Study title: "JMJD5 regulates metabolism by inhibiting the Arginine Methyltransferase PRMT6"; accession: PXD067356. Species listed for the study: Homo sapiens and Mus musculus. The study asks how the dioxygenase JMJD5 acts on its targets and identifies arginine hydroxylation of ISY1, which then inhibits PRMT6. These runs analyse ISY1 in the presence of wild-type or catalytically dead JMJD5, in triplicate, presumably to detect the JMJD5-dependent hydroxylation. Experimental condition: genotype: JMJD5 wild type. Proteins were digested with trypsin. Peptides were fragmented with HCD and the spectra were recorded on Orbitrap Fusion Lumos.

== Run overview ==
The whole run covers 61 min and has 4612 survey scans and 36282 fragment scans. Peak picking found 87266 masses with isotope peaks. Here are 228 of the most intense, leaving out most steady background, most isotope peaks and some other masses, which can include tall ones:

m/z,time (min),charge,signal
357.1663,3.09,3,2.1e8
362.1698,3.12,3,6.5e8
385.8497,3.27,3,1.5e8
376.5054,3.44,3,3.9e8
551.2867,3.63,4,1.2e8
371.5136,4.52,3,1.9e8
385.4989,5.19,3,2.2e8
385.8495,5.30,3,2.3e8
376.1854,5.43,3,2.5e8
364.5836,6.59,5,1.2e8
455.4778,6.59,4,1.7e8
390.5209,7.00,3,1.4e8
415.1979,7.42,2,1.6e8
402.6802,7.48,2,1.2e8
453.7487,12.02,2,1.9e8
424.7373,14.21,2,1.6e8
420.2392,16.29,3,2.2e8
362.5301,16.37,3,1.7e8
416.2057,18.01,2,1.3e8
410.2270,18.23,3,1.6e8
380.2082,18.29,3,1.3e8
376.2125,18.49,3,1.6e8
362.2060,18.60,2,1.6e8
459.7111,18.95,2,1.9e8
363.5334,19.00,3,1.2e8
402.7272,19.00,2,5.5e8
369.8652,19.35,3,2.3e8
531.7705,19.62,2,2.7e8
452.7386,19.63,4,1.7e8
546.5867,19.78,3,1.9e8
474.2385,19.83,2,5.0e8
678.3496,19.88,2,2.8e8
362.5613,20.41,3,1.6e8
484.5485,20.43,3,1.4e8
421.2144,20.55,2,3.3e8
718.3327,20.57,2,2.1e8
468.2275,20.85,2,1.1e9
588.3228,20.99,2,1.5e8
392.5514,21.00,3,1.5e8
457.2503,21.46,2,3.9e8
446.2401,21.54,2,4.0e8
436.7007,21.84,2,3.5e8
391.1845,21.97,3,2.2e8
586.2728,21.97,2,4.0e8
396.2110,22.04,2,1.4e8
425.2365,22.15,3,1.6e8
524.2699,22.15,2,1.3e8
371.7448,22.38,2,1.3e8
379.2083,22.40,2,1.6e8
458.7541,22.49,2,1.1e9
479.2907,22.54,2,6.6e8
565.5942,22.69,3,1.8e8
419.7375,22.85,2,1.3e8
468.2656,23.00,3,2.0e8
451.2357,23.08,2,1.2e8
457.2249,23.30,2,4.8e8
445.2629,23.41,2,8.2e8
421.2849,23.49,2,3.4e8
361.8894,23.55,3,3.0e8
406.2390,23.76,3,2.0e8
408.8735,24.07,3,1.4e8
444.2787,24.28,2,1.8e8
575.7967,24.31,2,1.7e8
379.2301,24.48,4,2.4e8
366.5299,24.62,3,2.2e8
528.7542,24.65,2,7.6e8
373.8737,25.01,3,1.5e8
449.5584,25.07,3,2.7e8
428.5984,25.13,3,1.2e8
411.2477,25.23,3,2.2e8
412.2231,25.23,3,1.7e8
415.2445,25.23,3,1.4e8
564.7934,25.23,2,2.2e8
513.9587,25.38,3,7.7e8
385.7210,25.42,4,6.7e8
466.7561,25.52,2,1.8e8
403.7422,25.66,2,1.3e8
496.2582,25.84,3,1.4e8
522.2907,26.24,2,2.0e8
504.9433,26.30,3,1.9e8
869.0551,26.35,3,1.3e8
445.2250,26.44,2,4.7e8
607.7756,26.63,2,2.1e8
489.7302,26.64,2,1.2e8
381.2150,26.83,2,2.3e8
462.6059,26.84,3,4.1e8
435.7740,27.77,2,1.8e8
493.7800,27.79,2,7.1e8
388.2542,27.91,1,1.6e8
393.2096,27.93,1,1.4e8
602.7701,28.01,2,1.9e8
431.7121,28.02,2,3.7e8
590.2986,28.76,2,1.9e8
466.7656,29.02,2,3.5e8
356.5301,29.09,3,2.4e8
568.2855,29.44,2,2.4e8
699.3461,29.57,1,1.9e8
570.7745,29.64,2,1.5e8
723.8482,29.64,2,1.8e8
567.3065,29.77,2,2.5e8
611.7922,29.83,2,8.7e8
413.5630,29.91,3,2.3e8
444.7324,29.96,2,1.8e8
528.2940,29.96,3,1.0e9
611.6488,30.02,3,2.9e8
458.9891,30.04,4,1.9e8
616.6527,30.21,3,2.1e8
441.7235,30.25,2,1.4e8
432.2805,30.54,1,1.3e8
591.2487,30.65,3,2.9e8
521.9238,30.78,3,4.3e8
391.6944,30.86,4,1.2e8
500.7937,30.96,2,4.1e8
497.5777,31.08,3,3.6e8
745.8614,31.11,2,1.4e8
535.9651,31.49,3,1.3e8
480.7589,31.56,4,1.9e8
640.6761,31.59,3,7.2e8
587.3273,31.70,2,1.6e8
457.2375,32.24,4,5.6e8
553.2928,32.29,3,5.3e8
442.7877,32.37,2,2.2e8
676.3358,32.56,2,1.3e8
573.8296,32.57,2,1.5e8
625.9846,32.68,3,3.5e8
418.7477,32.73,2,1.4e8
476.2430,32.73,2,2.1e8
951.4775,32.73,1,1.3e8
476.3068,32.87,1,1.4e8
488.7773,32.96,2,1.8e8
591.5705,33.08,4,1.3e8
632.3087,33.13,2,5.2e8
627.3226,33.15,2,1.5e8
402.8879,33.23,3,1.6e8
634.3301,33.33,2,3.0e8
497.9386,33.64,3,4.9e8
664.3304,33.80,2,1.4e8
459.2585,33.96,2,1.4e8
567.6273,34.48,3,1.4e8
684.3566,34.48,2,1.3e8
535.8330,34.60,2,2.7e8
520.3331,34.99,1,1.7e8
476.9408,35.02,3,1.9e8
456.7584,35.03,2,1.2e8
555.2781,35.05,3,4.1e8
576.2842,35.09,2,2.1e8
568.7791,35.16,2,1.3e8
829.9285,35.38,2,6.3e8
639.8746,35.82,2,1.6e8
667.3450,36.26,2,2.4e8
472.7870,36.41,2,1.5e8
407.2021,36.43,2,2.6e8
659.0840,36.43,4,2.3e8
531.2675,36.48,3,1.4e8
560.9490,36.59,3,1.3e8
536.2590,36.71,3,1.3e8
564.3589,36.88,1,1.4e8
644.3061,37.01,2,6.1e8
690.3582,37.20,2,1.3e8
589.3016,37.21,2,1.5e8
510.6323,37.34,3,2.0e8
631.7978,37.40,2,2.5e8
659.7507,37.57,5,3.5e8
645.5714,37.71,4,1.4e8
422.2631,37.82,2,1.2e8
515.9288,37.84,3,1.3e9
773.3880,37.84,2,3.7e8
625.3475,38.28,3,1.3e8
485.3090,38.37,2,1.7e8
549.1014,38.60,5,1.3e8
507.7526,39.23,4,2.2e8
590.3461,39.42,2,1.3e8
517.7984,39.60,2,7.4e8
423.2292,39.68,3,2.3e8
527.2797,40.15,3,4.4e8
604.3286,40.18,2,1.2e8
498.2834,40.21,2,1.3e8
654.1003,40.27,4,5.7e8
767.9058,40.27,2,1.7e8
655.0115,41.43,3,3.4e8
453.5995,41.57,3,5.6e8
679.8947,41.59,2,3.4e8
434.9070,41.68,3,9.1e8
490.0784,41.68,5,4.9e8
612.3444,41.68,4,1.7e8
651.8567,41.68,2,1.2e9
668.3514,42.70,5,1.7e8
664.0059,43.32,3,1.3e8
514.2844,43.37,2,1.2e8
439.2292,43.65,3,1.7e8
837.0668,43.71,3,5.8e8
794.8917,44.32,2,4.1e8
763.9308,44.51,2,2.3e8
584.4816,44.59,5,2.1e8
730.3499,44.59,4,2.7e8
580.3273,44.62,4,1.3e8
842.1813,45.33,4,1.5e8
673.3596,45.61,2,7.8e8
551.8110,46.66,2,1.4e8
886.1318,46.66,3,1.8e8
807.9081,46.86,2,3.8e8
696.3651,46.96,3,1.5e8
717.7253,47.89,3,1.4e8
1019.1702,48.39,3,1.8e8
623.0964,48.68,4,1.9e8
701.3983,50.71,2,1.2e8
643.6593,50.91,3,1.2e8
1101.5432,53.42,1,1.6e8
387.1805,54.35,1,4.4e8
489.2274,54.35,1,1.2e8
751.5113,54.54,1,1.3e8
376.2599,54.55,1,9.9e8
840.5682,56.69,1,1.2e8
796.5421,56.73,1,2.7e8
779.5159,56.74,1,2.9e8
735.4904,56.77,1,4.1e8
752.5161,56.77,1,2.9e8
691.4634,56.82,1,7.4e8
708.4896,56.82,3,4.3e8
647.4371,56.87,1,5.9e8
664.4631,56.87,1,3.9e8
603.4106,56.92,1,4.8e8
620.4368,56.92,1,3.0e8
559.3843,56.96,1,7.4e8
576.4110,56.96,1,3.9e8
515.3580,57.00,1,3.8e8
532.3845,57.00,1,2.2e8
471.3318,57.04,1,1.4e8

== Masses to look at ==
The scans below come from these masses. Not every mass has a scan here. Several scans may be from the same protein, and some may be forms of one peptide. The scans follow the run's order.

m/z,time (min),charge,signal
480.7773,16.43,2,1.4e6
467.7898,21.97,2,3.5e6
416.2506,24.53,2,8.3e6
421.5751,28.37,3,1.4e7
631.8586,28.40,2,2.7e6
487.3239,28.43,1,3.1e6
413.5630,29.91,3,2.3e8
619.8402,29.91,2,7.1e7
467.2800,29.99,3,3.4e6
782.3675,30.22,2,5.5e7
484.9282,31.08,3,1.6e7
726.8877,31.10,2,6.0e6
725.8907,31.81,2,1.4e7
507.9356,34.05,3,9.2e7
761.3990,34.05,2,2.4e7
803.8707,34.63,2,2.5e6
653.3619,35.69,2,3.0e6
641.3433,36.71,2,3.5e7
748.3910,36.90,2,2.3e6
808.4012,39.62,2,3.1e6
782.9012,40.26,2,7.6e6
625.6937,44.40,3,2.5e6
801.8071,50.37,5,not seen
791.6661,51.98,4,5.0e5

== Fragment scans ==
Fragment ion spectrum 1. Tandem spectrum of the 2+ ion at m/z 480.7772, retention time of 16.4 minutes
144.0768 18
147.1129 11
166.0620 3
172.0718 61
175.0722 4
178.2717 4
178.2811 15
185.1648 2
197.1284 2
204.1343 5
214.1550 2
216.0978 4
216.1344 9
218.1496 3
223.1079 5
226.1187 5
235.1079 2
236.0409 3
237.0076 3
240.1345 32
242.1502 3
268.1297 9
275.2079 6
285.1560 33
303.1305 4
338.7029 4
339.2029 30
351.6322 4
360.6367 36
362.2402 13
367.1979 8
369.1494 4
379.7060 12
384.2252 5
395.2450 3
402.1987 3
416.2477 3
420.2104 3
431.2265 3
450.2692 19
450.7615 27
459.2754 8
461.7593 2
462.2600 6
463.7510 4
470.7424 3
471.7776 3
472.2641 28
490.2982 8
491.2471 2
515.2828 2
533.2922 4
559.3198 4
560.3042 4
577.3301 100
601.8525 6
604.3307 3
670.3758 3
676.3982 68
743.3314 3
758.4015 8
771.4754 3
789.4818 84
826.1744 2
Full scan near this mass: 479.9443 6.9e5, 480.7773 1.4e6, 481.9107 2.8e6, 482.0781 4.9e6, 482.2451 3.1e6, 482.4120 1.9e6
What each peak is: 147.1129: y1 +K, 275.2079: y2 +K, 362.2402: y3 +S, 490.2982: y4 +Q, 577.3301: y5 +S, 676.3982: y6 +V, 338.7029: y6 2+, 789.4818: y7 +L, 395.2450: y7 2+, 172.0718: b1 +[Carbamyl]-Q, 285.1560: b2 +L, 384.2252: b3 +V, 559.3198: y5-H2O, 560.3042: y5-NH3, 771.4754: y7-H2O, 268.1297: b2-NH3, 367.1979: b3-NH3, 144.0768: a1, 472.2641: parent-NH3 2+, 216.0978: int SQ, 216.1344: int SK, 303.1305: int SQS, 402.1987: int VSQS, 431.2265: int SQSK
Candidates:
- [Carbamyl]-QLVSQSKK 85%
- something else 15%

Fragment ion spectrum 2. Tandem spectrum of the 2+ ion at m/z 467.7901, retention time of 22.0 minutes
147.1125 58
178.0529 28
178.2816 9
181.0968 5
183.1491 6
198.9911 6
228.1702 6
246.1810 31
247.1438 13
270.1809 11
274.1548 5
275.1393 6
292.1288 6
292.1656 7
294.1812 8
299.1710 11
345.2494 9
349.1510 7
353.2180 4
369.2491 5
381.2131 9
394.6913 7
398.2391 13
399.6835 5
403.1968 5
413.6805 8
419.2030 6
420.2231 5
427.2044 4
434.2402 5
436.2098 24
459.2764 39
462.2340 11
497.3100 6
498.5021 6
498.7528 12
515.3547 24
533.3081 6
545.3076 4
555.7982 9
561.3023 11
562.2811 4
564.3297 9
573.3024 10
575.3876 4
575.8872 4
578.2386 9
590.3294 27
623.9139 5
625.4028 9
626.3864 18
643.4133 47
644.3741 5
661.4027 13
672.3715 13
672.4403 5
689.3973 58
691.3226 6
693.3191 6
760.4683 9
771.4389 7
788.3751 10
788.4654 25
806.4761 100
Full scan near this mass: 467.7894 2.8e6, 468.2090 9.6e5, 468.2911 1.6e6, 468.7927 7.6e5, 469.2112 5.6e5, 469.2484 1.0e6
What each peak is: 147.1125: y1 +K, 246.1810: y2 +V, 345.2494: y3 +V, 515.3547: y5 +GL, 643.4133: y6 +Q, 806.4761: y7 +Y, 292.1656: b2 +KY, 420.2231: b3 +Q, 590.3294: b5 +GL, 689.3973: b6 +V, 788.4654: b7 +V, 228.1702: y2-H2O, 626.3864: y6-NH3, 274.1548: b2-H2O, 275.1393: b2-NH3, 403.1968: b3-NH3, 573.3024: b5-NH3, 672.3715: b6-NH3, 771.4389: b7-NH3, 661.4027: a6, 760.4683: a7, 459.2764: parent-NH3 2+, 270.1809: int GLV, 292.1288: int YQ, 299.1710: int QGL, 349.1510: int YQG, 369.2491: int GLVV, 398.2391: int QGLV, 462.2340: int YQGL
Candidates:
- KYQGLVVK 99%

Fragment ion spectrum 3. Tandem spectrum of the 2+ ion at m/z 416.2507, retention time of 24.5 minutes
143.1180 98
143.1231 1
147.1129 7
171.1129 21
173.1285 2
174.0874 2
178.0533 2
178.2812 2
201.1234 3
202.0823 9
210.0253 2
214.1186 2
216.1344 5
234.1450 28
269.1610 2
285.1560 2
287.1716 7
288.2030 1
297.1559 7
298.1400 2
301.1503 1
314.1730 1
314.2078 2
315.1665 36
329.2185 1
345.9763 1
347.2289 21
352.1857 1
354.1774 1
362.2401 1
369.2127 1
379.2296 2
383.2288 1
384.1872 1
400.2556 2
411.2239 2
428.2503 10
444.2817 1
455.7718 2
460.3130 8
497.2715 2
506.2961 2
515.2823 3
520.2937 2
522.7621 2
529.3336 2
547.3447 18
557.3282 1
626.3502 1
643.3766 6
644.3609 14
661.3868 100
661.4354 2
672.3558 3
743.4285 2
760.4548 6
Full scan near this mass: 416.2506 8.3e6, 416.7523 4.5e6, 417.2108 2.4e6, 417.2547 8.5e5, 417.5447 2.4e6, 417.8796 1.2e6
What each peak is: 147.1129: y1 +K, 234.1450: y2 +S, 347.2289: y3 +I, 460.3130: y4 +L, 547.3447: y5 +S, 661.3868: y6 +N, 760.4548: y7 +V, 171.1129: b2 +AV, 285.1560: b3 +N, 216.1344: y2-H2O, 329.2185: y3-H2O, 529.3336: y5-H2O, 643.3766: y6-H2O, 644.3609: y6-NH3, 743.4285: y7-NH3, 354.1774: b4-H2O, 143.1180: a2, 173.1285: int SL-CO, 174.0874: int NS-CO, 201.1234: int SL, 202.0823: int NS, 214.1186: int VN, 297.1559: int NSL-H2O, 301.1503: int VNS, 314.2078: int SLI, 315.1665: int NSL, 428.2503: int NSLI
Candidates:
- AVNSLISK 99%

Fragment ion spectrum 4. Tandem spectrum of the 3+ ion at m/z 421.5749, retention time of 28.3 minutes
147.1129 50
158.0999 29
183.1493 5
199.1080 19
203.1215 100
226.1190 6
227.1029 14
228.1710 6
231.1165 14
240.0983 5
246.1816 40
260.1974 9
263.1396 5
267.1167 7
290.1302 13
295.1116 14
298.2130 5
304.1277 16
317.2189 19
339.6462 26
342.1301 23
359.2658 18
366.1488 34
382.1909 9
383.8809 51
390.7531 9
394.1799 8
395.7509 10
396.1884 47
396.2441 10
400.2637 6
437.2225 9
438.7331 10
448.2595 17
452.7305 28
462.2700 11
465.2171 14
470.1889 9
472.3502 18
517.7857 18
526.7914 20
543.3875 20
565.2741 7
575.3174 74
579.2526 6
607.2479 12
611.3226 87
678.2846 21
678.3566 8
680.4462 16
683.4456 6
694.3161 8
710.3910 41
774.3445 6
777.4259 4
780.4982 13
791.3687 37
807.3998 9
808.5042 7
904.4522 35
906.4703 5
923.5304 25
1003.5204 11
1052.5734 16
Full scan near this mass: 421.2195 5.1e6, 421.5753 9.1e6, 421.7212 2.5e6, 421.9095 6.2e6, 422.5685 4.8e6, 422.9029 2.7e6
What each peak is: 147.1129: y1 +K, 246.1816: y2 +V, 359.2658: y3 +L, 472.3502: y4 +L, 543.3875: y5 +A, 680.4462: y6 +H, 808.5042: y7 +Q, 923.5304: y8 +D, 462.2700: y8 2+, 1052.5734: y9 +E, 526.7914: y9 2+, 575.3174: y10 2+ +P, 383.8809: y10 3+, 791.3687: b7, 396.1884: b7 2+, 904.4522: b8 +L, 452.7305: b8 2+, 228.1710: y2-H2O, 396.2441: y7-NH3 2+, 517.7857: y9-H2O 2+, 774.3445: b7-NH3, 183.1493: a2, 298.2130: int ALL, 342.1301: int PED, 470.1889: int PEDQ, 607.2479: int PEDQH, 678.2846: int PEDQHA
Candidates:
- IPEDQHALLVK 99%
Likely also present: MVYMAVK (2+), giving 231.1165: b2, 317.2189: y3, 394.1799: b3, 448.2595: y4, 611.3226: y5, 710.3910: y6

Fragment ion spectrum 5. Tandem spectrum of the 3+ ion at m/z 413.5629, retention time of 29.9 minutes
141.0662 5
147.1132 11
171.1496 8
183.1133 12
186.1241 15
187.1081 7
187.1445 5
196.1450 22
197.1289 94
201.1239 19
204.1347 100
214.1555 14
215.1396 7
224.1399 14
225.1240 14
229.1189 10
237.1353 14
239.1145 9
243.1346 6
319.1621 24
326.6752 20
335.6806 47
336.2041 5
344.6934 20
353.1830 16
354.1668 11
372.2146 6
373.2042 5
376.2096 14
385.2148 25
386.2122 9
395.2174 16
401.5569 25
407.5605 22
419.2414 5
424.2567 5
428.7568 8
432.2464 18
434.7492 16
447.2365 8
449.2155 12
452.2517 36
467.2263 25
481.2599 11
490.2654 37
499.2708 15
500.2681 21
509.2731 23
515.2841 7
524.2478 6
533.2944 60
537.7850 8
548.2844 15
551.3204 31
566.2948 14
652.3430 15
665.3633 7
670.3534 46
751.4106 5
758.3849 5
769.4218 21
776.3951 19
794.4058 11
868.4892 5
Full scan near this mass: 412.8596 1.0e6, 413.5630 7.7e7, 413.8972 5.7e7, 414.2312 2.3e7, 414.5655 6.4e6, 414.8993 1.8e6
What each peak is: 147.1132: y1 +K, 204.1347: y2 +G, 319.1621: y3 +D, 432.2464: y4 +L, 533.2944: y5 +T, 670.3534: y6 +H, 335.6806: y6 2+, 769.4218: y7 +V, 385.2148: y7 2+, 868.4892: y8 +V, 434.7492: y8 2+, 499.2708: y9 2+ +E, 186.1241: y2-H2O, 187.1081: y2-NH3, 515.2841: y5-H2O, 652.3430: y6-H2O, 326.6752: y6-H2O 2+, 751.4106: y7-H2O, 376.2096: y7-H2O 2+, 490.2654: y9-H2O 2+, 224.1399: b2-H2O, 225.1240: b2-NH3, 353.1830: b3-H2O, 354.1668: b3-NH3, 452.2517: b4-H2O, 551.3204: b5-H2O, 344.6934: b6-H2O 2+, 395.2174: b7-H2O 2+, 509.2731: b9-H2O 2+, 537.7850: b10-H2O 2+, 214.1555: a2, 407.5605: parent-H2O 3+, 187.1445: int TL-CO, 197.1289: int TL-H2O, 201.1239: int EV-CO, 215.1396: int TL, 229.1189: int EV, 237.1353: int VH, 239.1145: int HT, 243.1346: int LE, 336.2041: int VVH, 467.2263: int HTLD
Candidates:
- QLEVVHTLDGK 99%

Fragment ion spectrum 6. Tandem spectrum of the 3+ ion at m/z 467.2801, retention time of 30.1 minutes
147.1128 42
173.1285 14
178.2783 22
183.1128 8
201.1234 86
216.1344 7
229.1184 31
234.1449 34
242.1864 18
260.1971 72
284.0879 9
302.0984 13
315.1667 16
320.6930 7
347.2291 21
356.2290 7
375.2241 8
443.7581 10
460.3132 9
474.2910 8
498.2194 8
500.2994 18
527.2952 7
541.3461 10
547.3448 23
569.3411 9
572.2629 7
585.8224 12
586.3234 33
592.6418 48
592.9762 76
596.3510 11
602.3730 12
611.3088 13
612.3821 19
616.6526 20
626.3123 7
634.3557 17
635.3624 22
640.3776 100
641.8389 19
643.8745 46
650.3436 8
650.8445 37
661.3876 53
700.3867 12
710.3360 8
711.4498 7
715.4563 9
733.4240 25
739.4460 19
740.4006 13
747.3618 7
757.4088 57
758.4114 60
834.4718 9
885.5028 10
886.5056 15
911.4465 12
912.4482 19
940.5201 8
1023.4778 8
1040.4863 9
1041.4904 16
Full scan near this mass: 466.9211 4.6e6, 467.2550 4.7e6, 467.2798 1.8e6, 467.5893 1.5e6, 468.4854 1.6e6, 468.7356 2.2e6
Against scan 3, this peptide measures about 568.33 Da heavier. Shared peaks include that scan's y1, y2, y3, y4, y5 and y6. Moved by the same mass: that scan's b2 to 739.4460 (b7 here).
What each peak is: 147.1128: y1 +K, 234.1449: y2 +S, 347.2291: y3 +I, 460.3132: y4 +L, 547.3448: y5 +S, 661.3876: y6 +N, 643.8745: y12 2+, 569.3411: b5, 640.3776: b6 +A, 320.6930: b6 2+, 739.4460: b7 +V, 940.5201: b9 +NS, 216.1344: y2-H2O, 635.3624: y12-NH3 2+, 541.3461: a5, 612.3821: a6, 711.4498: a7, 315.1667: int NSL
Candidates:
- ITRPTAVNSLISK 99%

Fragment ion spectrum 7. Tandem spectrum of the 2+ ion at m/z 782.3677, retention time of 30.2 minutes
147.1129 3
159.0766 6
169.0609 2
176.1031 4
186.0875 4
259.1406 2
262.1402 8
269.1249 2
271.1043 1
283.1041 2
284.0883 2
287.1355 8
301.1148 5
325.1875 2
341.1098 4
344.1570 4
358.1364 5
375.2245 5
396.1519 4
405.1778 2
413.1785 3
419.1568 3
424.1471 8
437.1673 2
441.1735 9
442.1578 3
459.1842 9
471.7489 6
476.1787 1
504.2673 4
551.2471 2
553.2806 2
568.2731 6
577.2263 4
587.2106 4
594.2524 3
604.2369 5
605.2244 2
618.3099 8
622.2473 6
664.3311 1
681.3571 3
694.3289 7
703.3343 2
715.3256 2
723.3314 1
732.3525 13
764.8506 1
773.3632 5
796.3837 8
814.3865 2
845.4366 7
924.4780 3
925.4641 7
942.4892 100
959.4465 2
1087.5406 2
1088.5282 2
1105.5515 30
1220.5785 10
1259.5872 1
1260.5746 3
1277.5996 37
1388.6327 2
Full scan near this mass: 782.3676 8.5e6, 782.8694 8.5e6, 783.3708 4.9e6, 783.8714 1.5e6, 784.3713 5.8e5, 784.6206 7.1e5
What each peak is: 147.1129: y1 +K, 262.1402: y2 +D, 375.2245: y3 +L, 504.2673: y4 +E, 618.3099: y5 +N, 732.3525: y6 +N, 845.4366: y7 +L, 942.4892: y8 +P, 471.7489: y8 2+, 1105.5515: y9 +Y, 553.2806: y9 2+, 1220.5785: y10 +D, 1277.5996: y11 +G, 703.3343: y12 2+ +Q, 159.0766: b2 +TG, 287.1355: b3 +Q, 344.1570: b4 +G, 459.1842: b5 +D, 622.2473: b6 +Y, 715.3256: y6-NH3, 924.4780: y8-H2O, 925.4641: y8-NH3, 1087.5406: y9-H2O, 1088.5282: y9-NH3, 1259.5872: y11-H2O, 1260.5746: y11-NH3, 1388.6327: y12-NH3, 694.3289: y12-H2O 2+, 723.3314: y13-NH3 2+, 269.1249: b3-H2O, 441.1735: b5-H2O, 442.1578: b5-NH3, 604.2369: b6-H2O, 605.2244: b6-NH3, 259.1406: a3, 594.2524: a6, 773.3632: parent-H2O 2+, 186.0875: int GQ, 301.1148: int QGD, 325.1875: int PLN, 358.1364: int NNE, 568.2731: int PLNNE, 681.3571: int PLNNEL
Candidates:
- TGQGDYPLNNELDK 99%

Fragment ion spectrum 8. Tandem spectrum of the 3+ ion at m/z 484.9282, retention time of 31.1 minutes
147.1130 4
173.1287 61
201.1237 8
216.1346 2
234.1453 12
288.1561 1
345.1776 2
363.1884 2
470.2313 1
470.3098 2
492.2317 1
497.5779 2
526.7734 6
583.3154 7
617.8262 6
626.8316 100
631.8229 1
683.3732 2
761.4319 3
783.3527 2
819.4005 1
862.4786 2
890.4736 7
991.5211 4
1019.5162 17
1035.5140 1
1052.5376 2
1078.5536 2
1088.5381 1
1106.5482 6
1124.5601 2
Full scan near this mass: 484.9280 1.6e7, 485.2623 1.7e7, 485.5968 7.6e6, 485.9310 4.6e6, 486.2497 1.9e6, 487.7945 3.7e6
What each peak is: 147.1130: y1 +K, 234.1453: y2 +S, 363.1884: y3 +E, 492.2317: y4 +E, 783.3527: y6 +YQ, 470.2313: y7 2+ +R, 1052.5376: y8 +L, 526.7734: y8 2+, 583.3154: y9 2+ +L, 626.8316: y10 2+ +S, 683.3732: y11 2+ +I, 201.1237: b2 +SI, 288.1561: b3 +S, 216.1346: y2-H2O, 345.1776: y3-H2O, 1035.5140: y8-NH3, 617.8262: y10-H2O 2+, 173.1287: a2, 470.3098: int SLLR
Candidates:
- SISLLRYQEESK 99%

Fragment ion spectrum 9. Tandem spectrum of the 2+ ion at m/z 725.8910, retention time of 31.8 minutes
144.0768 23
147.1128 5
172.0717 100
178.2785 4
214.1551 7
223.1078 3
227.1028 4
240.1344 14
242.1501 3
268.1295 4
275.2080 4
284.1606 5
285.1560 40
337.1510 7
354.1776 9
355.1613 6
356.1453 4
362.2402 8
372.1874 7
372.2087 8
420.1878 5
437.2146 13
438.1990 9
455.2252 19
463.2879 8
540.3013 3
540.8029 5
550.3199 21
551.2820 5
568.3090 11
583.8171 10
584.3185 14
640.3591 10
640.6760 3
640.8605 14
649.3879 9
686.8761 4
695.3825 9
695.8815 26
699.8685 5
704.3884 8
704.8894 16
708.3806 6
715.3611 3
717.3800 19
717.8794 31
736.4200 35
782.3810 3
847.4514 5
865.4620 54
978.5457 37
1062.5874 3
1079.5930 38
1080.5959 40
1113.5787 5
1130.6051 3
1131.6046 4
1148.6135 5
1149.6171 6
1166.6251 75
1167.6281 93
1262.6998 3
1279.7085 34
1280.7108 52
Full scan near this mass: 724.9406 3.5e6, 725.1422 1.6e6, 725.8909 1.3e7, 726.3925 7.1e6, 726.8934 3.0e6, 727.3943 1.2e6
What each peak is: 147.1128: y1 +K, 275.2080: y2 +K, 362.2402: y3 +S, 463.2879: y4 +T, 550.3199: y5 +S, 649.3879: y6 +V, 736.4200: y7 +S, 865.4620: y8 +E, 978.5457: y9 +L, 1079.5930: y10 +T, 540.3013: y10 2+, 1166.6251: y11 +S, 583.8171: y11 2+, 1279.7085: y12 +I, 640.3591: y12 2+, 172.0717: b1 +[Carbamyl]-Q, 285.1560: b2 +I, 372.1874: b3 +S, 715.3611: b6 +TLE, 847.4514: y8-H2O, 1148.6135: y11-H2O, 268.1295: b2-NH3, 354.1776: b3-H2O, 355.1613: b3-NH3, 455.2252: b4-H2O, 568.3090: b5-H2O, 144.0768: a1, 717.3800: parent-NH3 2+, 584.3185: y11 2+ isotope, 640.8605: y12 2+ isotope, 717.8794: parent-NH3 2+ isotope, 1080.5959: y10 isotope, 1149.6171: y11-H2O isotope, 1167.6281: y11 isotope, 1280.7108: y12 isotope
Candidates:
- [Carbamyl]-QISTLESVSTSKK 85%
- something else 15%

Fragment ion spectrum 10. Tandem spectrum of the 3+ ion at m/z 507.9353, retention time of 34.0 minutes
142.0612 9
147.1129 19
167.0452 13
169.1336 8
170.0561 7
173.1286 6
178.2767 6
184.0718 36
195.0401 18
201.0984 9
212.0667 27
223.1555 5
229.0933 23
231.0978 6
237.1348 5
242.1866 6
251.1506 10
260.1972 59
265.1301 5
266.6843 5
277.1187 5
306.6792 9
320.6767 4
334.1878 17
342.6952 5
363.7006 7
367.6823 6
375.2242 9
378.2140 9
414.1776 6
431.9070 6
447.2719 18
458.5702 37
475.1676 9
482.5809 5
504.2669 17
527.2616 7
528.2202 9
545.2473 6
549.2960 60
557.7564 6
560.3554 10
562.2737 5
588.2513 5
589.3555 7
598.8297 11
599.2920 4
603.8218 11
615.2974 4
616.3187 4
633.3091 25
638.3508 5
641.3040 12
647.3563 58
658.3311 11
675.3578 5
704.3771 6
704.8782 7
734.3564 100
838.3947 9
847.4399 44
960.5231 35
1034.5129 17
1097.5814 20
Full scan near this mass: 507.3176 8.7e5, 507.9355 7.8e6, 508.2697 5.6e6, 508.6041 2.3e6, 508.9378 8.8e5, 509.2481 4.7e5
What each peak is: 147.1129: y1 +K, 260.1972: y2 +L, 375.2242: y3 +D, 504.2669: y4 +E, 633.3091: y5 +E, 734.3564: y6 +T, 367.6823: y6 2+, 847.4399: y7 +I, 960.5231: y8 +L, 1097.5814: y9 +H, 549.2960: y9 2+, 598.8297: y10 2+ +V, 647.3563: y11 2+ +P, 431.9070: y11 3+, 704.3771: y12 2+ +N, 229.0933: b2 +NN, 562.2737: b5 +PVH, 675.3578: b6 +L, 242.1866: y2-H2O, 615.2974: y5-H2O, 638.3508: y11-H2O 2+, 212.0667: b2-NH3, 545.2473: b5-NH3, 658.3311: b6-NH3, 201.0984: a2, 223.1555: int HL-CO, 231.0978: int TE, 237.1348: int VH, 251.1506: int HL, 334.1878: int PVH, 447.2719: int PVHL, 475.1676: int TEED, 560.3554: int PVHLI, 704.8782: y12 2+ isotope
Candidates:
- NNPVHLITEEDLK 99%

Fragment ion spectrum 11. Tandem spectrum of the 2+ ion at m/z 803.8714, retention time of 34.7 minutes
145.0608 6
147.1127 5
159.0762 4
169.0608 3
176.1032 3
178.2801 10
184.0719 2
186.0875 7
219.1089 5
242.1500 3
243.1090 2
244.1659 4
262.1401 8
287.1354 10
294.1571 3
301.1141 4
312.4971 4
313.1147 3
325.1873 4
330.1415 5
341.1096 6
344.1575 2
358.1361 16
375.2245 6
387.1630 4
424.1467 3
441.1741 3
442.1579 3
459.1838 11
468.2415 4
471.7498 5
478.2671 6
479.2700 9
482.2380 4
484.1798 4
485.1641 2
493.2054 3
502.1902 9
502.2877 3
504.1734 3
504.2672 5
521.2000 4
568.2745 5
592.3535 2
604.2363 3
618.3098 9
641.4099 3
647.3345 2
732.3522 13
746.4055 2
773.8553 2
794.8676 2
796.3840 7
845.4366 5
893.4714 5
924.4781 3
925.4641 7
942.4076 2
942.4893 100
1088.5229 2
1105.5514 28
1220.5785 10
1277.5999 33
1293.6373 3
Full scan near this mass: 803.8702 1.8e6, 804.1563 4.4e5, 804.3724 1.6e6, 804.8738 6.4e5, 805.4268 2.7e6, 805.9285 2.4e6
Relative to scan 7, the neutral mass is about 43.01 Da heavier. Recurring here: scan 7's y5, y6, y7, y8, y8 2+, y9, y10 and y11. Shifted by that mass: scan 7's b3 to 330.1415, b4 to 387.1630, b5 to 502.1902.
What each peak is: 147.1127: y1 +K, 262.1401: y2 +D, 375.2245: y3 +L, 504.2672: y4 +E, 618.3098: y5 +N, 732.3522: y6 +N, 845.4366: y7 +L, 942.4893: y8 +P, 471.7498: y8 2+, 1105.5514: y9 +Y, 1220.5785: y10 +D, 1277.5999: y11 +G, 145.0608: b1 +[Carbamyl]-T, 330.1415: b3 +GQ, 387.1630: b4 +G, 502.1902: b5 +D, 924.4781: y8-H2O, 925.4641: y8-NH3, 1088.5229: y9-NH3, 184.0719: b2-H2O, 313.1147: b3-NH3, 484.1798: b5-H2O, 485.1641: b5-NH3, 794.8676: parent-H2O 2+, 186.0875: int GQ, 243.1090: int GQG, 301.1141: int QGD, 325.1873: int PLN, 358.1361: int NNE, 568.2745: int PLNNE
Candidates:
- [Carbamyl]-TGQGDYPLNNELDK 80%
- something else 20%

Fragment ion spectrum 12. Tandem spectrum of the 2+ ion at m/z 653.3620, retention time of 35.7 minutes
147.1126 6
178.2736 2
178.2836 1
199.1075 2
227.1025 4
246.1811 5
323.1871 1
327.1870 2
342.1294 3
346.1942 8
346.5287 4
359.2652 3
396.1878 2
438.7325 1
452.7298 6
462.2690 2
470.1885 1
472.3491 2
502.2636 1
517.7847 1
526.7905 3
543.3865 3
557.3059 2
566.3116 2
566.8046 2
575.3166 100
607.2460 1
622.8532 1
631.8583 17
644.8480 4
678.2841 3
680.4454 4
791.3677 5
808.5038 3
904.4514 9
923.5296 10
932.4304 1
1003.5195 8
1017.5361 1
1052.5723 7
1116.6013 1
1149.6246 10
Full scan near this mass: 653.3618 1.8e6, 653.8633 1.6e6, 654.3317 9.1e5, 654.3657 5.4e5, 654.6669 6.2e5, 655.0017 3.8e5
Compared with scan 4, this peptide measures about 43.01 Da heavier. The peaks in common include scan 4's y5, y6, y7, y8, y8 2+, y9, y9 2+ and y10 2+.
What each peak is: 147.1126: y1 +K, 246.1811: y2 +V, 359.2652: y3 +L, 472.3491: y4 +L, 543.3865: y5 +A, 680.4454: y6 +H, 808.5038: y7 +Q, 923.5296: y8 +D, 462.2690: y8 2+, 1052.5723: y9 +E, 526.7905: y9 2+, 1149.6246: y10 +P, 575.3166: y10 2+, 517.7847: y9-H2O 2+, 566.3116: y10-H2O 2+, 566.8046: y10-NH3 2+, 644.8480: parent-NH3 2+, 199.1075: int PE-CO, 227.1025: int PE, 342.1294: int PED, 470.1885: int PEDQ, 607.2460: int PEDQH, 678.2841: int PEDQHA
Candidates:
- [Carbamyl]-IPEDQHALLVK 90%

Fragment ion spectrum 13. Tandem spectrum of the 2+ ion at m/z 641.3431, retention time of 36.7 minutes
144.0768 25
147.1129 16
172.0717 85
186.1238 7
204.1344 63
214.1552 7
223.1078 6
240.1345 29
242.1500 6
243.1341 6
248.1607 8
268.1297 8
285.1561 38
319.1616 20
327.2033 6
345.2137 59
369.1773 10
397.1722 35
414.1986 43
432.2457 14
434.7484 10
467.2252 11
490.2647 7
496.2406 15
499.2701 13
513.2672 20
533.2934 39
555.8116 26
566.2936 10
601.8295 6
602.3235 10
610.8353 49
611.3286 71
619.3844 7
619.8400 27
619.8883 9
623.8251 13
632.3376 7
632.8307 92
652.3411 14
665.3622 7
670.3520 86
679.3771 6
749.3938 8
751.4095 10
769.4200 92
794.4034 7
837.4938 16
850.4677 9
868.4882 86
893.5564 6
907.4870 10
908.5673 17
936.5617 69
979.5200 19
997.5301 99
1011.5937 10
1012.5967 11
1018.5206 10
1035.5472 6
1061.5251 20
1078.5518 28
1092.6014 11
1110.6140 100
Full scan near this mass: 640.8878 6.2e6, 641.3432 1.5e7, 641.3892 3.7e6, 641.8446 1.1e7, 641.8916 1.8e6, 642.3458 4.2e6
Compared with scan 5, this peptide measures about 43.00 Da heavier. Recurring here: scan 5's y3, y4, y5, y6, y7, y8, y8 2+ and y9 2+.
What each peak is: 147.1129: y1 +K, 204.1344: y2 +G, 319.1616: y3 +D, 432.2457: y4 +L, 533.2934: y5 +T, 670.3520: y6 +H, 769.4200: y7 +V, 868.4882: y8 +V, 434.7484: y8 2+, 997.5301: y9 +E, 499.2701: y9 2+, 1110.6140: y10 +L, 555.8116: y10 2+, 172.0717: b1 +[Carbamyl]-Q, 285.1561: b2 +L, 414.1986: b3 +E, 513.2672: b4 +V, 749.3938: b6 +VH, 1078.5518: b9 +TLD, 186.1238: y2-H2O, 652.3411: y6-H2O, 751.4095: y7-H2O, 979.5200: y9-H2O, 490.2647: y9-H2O 2+, 1092.6014: y10-H2O, 268.1297: b2-NH3, 397.1722: b3-NH3, 496.2406: b4-NH3, 1061.5251: b9-NH3, 144.0768: a1, 632.3376: parent-H2O 2+, 632.8307: parent-NH3 2+, 243.1341: int LE, 467.2252: int HTLD
Candidates:
- [Carbamyl]-QLEVVHTLDGK 85%
- something else 15%

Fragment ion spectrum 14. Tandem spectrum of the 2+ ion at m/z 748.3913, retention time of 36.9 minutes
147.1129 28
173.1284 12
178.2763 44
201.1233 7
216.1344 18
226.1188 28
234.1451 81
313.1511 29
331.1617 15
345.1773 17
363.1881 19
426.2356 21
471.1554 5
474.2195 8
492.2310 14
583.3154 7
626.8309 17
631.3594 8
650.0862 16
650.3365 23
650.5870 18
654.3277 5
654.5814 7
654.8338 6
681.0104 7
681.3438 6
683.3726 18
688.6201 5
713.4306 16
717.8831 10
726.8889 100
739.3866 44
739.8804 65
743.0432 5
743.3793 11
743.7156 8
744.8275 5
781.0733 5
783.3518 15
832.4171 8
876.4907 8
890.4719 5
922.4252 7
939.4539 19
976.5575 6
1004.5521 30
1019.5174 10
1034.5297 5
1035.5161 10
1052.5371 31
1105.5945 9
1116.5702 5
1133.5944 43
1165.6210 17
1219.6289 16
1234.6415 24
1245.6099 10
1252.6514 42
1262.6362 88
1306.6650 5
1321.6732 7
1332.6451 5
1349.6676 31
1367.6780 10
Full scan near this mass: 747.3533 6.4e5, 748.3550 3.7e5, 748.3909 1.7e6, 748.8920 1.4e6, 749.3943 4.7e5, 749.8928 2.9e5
Compared with scan 8, this peptide measures about 43.01 Da heavier. The peaks in common include that scan's y2, y3, y4, y6, y8, y9 2+, y10 2+ and y11 2+. Moved by the same mass: scan 8's b3 to 331.1617.
What each peak is: 147.1129: y1 +K, 234.1451: y2 +S, 363.1881: y3 +E, 492.2310: y4 +E, 783.3518: y6 +YQ, 939.4539: y7 +R, 1052.5371: y8 +L, 1165.6210: y9 +L, 583.3154: y9 2+, 1252.6514: y10 +S, 626.8309: y10 2+, 683.3726: y11 2+ +I, 331.1617: b3 +[Carbamyl]-SIS, 713.4306: b6 +LLR, 876.4907: b7 +Y, 1004.5521: b8 +Q, 1133.5944: b9 +E, 1262.6362: b10 +E, 1349.6676: b11 +S, 345.1773: y3-H2O, 474.2195: y4-H2O, 922.4252: y7-NH3, 1034.5297: y8-H2O, 1035.5161: y8-NH3, 1234.6415: y10-H2O, 226.1188: b2-H2O, 313.1511: b3-H2O, 426.2356: b4-H2O, 1116.5702: b9-NH3, 1245.6099: b10-NH3, 1332.6451: b11-NH3, 216.1344: a2, 976.5575: a8, 1105.5945: a9, 1321.6732: a11, 739.3866: parent-H2O 2+, 739.8804: parent-NH3 2+, 173.1284: int IS-CO, 201.1233: int IS
Candidates:
- [Carbamyl]-SISLLRYQEESK 90%

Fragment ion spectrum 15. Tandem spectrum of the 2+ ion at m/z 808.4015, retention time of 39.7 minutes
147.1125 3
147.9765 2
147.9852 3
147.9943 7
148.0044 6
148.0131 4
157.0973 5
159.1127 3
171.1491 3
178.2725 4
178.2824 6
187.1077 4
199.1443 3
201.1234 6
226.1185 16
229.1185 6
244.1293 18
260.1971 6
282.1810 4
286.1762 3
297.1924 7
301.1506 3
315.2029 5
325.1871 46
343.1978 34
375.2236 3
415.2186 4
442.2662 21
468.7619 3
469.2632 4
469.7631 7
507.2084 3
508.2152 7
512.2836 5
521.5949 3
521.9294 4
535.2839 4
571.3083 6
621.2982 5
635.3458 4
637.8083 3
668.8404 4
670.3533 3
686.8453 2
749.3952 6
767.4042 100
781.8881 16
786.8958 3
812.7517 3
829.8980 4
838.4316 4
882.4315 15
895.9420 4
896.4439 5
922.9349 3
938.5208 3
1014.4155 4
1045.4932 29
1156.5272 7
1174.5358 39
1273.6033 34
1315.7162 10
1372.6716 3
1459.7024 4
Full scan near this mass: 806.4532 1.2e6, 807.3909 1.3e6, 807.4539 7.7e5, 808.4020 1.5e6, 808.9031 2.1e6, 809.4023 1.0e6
What each peak is: 147.1125: y1 +K, 260.1971: y2 +L, 375.2236: y3 +D, 512.2836: y4 +H, 670.3533: y6 +GT, 767.4042: y7 +P, 882.4315: y8 +D, 1045.4932: y9 +Y, 1174.5358: y10 +E, 1273.6033: y11 +V, 1372.6716: y12 +V, 686.8453: y12 2+, 1459.7024: y13 +S, 157.0973: b1 +[Carbamyl]-L, 244.1293: b2 +S, 343.1978: b3 +V, 442.2662: b4 +V, 571.3083: b5 +E, 621.2982: b11 2+, 749.3952: y7-H2O, 1156.5272: y10-H2O, 226.1185: b2-H2O, 325.1871: b3-H2O, 315.2029: a3, 159.1127: int SV-CO, 171.1491: int VV-CO, 187.1077: int SV, 199.1443: int VV, 201.1234: int VE-CO, 229.1185: int VE, 286.1762: int SVV, 415.2186: int SVVE, 507.2084: int VEYD, 508.2152: int PGTHD
Candidates:
- [Carbamyl]-LSVVEYDPGTHDLK 90%

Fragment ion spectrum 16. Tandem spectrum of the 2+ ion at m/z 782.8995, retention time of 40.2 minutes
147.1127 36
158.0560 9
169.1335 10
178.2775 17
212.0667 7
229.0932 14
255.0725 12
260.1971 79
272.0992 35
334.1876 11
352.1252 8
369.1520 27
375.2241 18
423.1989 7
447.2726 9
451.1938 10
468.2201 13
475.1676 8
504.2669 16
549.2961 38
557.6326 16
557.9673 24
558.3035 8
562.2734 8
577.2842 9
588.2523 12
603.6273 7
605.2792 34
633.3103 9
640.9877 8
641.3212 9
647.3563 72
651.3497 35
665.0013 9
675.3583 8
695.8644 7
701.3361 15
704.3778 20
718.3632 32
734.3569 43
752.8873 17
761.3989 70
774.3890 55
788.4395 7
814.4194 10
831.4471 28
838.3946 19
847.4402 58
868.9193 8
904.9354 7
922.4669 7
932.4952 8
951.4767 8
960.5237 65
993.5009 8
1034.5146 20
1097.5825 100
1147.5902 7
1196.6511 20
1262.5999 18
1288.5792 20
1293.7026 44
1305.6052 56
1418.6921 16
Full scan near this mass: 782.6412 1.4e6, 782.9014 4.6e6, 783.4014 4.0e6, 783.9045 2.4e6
What each peak is: 147.1127: y1 +K, 260.1971: y2 +L, 375.2241: y3 +D, 504.2669: y4 +E, 633.3103: y5 +E, 734.3569: y6 +T, 847.4402: y7 +I, 960.5237: y8 +L, 1097.5825: y9 +H, 549.2961: y9 2+, 1196.6511: y10 +V, 1293.7026: y11 +P, 647.3563: y11 2+, 704.3778: y12 2+ +N, 158.0560: b1 +[Carbamyl]-N, 272.0992: b2 +N, 369.1520: b3 +P, 468.2201: b4 +V, 605.2792: b5 +H, 718.3632: b6 +L, 831.4471: b7 +I, 932.4952: b8 +T, 1305.6052: b11 +EED, 1418.6921: b12 +L, 695.8644: y12-NH3 2+, 255.0725: b2-NH3, 352.1252: b3-NH3, 451.1938: b4-NH3, 588.2523: b5-NH3, 701.3361: b6-NH3, 814.4194: b7-NH3, 1288.5792: b11-NH3, 577.2842: a5, 774.3890: parent-NH3 2+, 334.1876: int PVH, 447.2726: int PVHL, 475.1676: int TEED
Candidates:
- [Carbamyl]-NNPVHLITEEDLK 50%
- something else 50%

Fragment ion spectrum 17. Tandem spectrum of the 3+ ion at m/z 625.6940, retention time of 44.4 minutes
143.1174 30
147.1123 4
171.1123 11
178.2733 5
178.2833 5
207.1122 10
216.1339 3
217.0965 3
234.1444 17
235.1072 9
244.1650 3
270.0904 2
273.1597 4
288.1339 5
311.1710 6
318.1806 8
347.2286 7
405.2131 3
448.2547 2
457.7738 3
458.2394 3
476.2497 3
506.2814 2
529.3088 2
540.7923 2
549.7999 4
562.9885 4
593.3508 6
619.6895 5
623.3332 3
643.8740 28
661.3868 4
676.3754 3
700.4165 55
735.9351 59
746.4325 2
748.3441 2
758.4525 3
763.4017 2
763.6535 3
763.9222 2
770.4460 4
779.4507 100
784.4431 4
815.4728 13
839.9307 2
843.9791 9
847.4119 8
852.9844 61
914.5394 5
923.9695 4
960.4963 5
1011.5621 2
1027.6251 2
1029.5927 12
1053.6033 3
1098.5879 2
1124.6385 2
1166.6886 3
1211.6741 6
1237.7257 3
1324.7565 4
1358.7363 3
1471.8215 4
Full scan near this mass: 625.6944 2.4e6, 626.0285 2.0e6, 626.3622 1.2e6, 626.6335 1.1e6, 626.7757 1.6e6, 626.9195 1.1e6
Compared with scan 6, the neutral mass is about 475.24 Da heavier. Shared peaks include scan 6's y1, y2, y3, y6 and y12 2+.
What each peak is: 147.1123: y1 +K, 234.1444: y2 +S, 347.2286: y3 +I, 661.3868: y6 +NSL, 1029.5927: y10, 593.3508: y11 2+ +R, 643.8740: y12 2+ +T, 700.4165: y13 2+ +I, 735.9351: y14 2+ +A, 779.4507: y15 2+ +S, 852.9844: y16 2+ +F, 171.1123: b2 +GL, 318.1806: b3 +F, 405.2131: b4 +S, 476.2497: b5 +A, 216.1339: y2-H2O, 770.4460: y15-H2O 2+, 843.9791: y16-H2O 2+, 458.2394: b5-H2O, 1098.5879: b11-NH3, 549.7999: b11-NH3 2+, 143.1174: a2, 448.2547: a5, 619.6895: parent-H2O 3+, 207.1122: int FS-CO, 217.0965: int FS-H2O, 235.1072: int FS
Candidates:
- GLFSAITRPTAVNSLISK 99%

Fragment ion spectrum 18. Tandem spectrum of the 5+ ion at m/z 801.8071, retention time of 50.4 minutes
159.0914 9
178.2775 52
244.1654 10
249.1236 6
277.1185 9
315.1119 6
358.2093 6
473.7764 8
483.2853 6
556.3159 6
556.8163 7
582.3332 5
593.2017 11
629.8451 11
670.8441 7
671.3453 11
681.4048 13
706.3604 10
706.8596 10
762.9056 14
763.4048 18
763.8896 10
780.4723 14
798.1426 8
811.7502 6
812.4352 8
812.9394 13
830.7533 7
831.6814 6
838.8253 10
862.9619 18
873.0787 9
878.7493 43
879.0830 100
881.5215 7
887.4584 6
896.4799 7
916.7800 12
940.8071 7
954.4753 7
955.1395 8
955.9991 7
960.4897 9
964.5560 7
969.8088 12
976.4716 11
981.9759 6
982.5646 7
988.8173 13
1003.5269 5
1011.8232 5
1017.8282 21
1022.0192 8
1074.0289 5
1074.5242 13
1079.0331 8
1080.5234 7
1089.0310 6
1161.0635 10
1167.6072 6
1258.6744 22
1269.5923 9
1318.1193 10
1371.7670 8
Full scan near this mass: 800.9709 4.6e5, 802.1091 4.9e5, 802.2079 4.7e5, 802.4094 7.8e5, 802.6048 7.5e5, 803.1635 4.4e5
What each peak is: 244.1654: y2 +PK, 358.2093: y3 +N, 670.8441: y11 2+, 706.3604: y12 2+ +A, 762.9056: y13 2+ +I, 812.4352: y14 2+ +V, 862.9619: y15 2+ +T, 955.9991: y16 2+ +W, 1079.0331: y18 2+ +DM, 878.7493: y22 3+, 582.3332: b5, 681.4048: b6 +V, 780.4723: b7 +V, 881.5215: b8 +T, 982.5646: b9 +T, 1258.6744: b11 +FE, 629.8451: b11 2+, 1371.7670: b12 +L, 964.5560: b9-H2O, 556.3159: b10-H2O 2+, 556.8163: b10-NH3 2+, 315.1119: int PGC[Carbamidomethyl], 593.2017: int PGC[Carbamidomethyl]YD, 159.0914: W immonium, 671.3453: y11 2+ isotope, 706.8596: y12 2+ isotope, 763.4048: y13 2+ isotope, 812.9394: y14 2+ isotope, 879.0830: y22 3+ isotope
Candidates:
- SIRPQVVTTFELPGC[Carbamidomethyl]YDMWTVIAPVRKEEEDNPK 90%

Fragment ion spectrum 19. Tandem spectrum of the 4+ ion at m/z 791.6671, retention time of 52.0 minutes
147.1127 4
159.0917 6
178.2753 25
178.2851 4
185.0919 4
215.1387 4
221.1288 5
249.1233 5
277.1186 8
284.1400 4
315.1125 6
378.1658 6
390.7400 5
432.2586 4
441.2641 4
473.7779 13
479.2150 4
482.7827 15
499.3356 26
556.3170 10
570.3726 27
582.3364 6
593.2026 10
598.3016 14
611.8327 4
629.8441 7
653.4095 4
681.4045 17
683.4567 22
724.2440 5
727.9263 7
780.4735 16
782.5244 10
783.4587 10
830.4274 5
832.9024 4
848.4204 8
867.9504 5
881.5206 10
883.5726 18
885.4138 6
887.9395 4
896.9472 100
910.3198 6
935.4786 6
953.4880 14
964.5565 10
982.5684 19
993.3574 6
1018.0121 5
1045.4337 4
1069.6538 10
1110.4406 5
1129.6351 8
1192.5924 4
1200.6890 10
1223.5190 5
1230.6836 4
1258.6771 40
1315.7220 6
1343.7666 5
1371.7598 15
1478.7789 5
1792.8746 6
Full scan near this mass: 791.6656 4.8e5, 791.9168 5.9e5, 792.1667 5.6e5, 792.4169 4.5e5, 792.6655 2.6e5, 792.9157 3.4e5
Relative to scan 18, this peptide measures about 841.36 Da lighter. The peaks in common include that scan's b5, b6, b7, b8, b9, b11, b11 2+ and b12. Moved by the same mass, divided by the ion's charge: that scan's y22 3+ to 598.3016 (y15 3+ here).
What each peak is: 147.1127: y1 +K, 499.3356: y4 +PVR, 570.3726: y5 +A, 683.4567: y6 +I, 782.5244: y7 +V, 883.5726: y8 +T, 1069.6538: y9 +W, 1200.6890: y10 +M, 1315.7220: y11 +D, 1478.7789: y12 +Y, 848.4204: y14 2+ +GC[Carbamidomethyl], 1792.8746: y15 +P, 896.9472: y15 2+, 598.3016: y15 3+, 953.4880: y16 2+ +L, 1018.0121: y17 2+ +E, 1192.5924: y20 2+ +TTF, 582.3364: b5, 681.4045: b6 +V, 780.4735: b7 +V, 390.7400: b7 2+, 881.5206: b8 +T, 441.2641: b8 2+, 982.5684: b9 +T, 1129.6351: b10 +F, 1258.6771: b11 +E, 629.8441: b11 2+, 1371.7598: b12 +L, 887.9395: y15-H2O 2+, 432.2586: b8-H2O 2+, 964.5565: b9-H2O, 482.7827: b9-H2O 2+, 556.3170: b10-H2O 2+, 653.4095: a6, 1230.6836: a11, 1343.7666: a12, 221.1288: int TF-CO, 249.1233: int TF, 277.1186: int FE, 315.1125: int PGC[Carbamidomethyl], 378.1658: int TFE, 479.2150: int TTFE, 593.2026: int PGC[Carbamidomethyl]YD, 724.2440: int PGC[Carbamidomethyl]YDM, 159.0917: W immonium
Candidates:
- SIRPQVVTTFELPGC[Carbamidomethyl]YDMWTVIAPVRK 99%

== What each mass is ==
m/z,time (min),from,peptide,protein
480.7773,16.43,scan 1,[Carbamyl]-QLVSQSKK,UFL1
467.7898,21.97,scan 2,KYQGLVVK,UFL1 (or a close relative)
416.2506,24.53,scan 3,AVNSLISK,UFL1
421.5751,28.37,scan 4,IPEDQHALLVK,UFL1
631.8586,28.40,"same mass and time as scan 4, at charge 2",IPEDQHALLVK,UFL1
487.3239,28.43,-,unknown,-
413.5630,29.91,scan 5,QLEVVHTLDGK,UFL1
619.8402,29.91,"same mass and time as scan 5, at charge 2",QLEVVHTLDGK,UFL1
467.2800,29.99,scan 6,ITRPTAVNSLISK,UFL1
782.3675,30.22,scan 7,TGQGDYPLNNELDK,UFL1
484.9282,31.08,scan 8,SISLLRYQEESK,CPSF1
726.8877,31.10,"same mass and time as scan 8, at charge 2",SISLLRYQEESK,CPSF1
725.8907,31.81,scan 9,[Carbamyl]-QISTLESVSTSKK,UFL1
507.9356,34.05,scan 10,NNPVHLITEEDLK,UFL1
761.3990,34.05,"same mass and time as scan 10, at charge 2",NNPVHLITEEDLK,UFL1
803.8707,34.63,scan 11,[Carbamyl]-TGQGDYPLNNELDK (uncertain),"UFL1, if the peptide is right"
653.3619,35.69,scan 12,[Carbamyl]-IPEDQHALLVK,UFL1
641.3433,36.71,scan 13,[Carbamyl]-QLEVVHTLDGK,UFL1
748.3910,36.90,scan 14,[Carbamyl]-SISLLRYQEESK,CPSF1
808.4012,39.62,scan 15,[Carbamyl]-LSVVEYDPGTHDLK,CPSF1
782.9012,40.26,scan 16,[Carbamyl]-NNPVHLITEEDLK (only a guess),"UFL1, if the peptide is right"
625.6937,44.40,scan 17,GLFSAITRPTAVNSLISK,UFL1
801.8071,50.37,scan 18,SIRPQVVTTFELPGC[Carbamidomethyl]YDMWTVIAPVRKEEEDNPK,CPSF1
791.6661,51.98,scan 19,SIRPQVVTTFELPGC[Carbamidomethyl]YDMWTVIAPVRK,CPSF1

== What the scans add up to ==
- Scans 1, 2, 3, 4, 5, 6, 7, 9, 10, 12, 13 and 17: 10 peptides of E3 UFM1-protein ligase 1 (UFL1, O94874). These scans cover residues 44-54, 192-209, 390-415 and 720-759 of its 794 residues. 1 of the peptides could also come from a close relative. Scans 11 and 16 may belong here too.
- Scans 8, 14, 15, 18 and 19: 4 peptides of Cleavage and polyadenylation specificity factor subunit 1 (CPSF1, Q10570). These scans cover residues 103-116, 518-551 and 1230-1241 of its 1443 residues.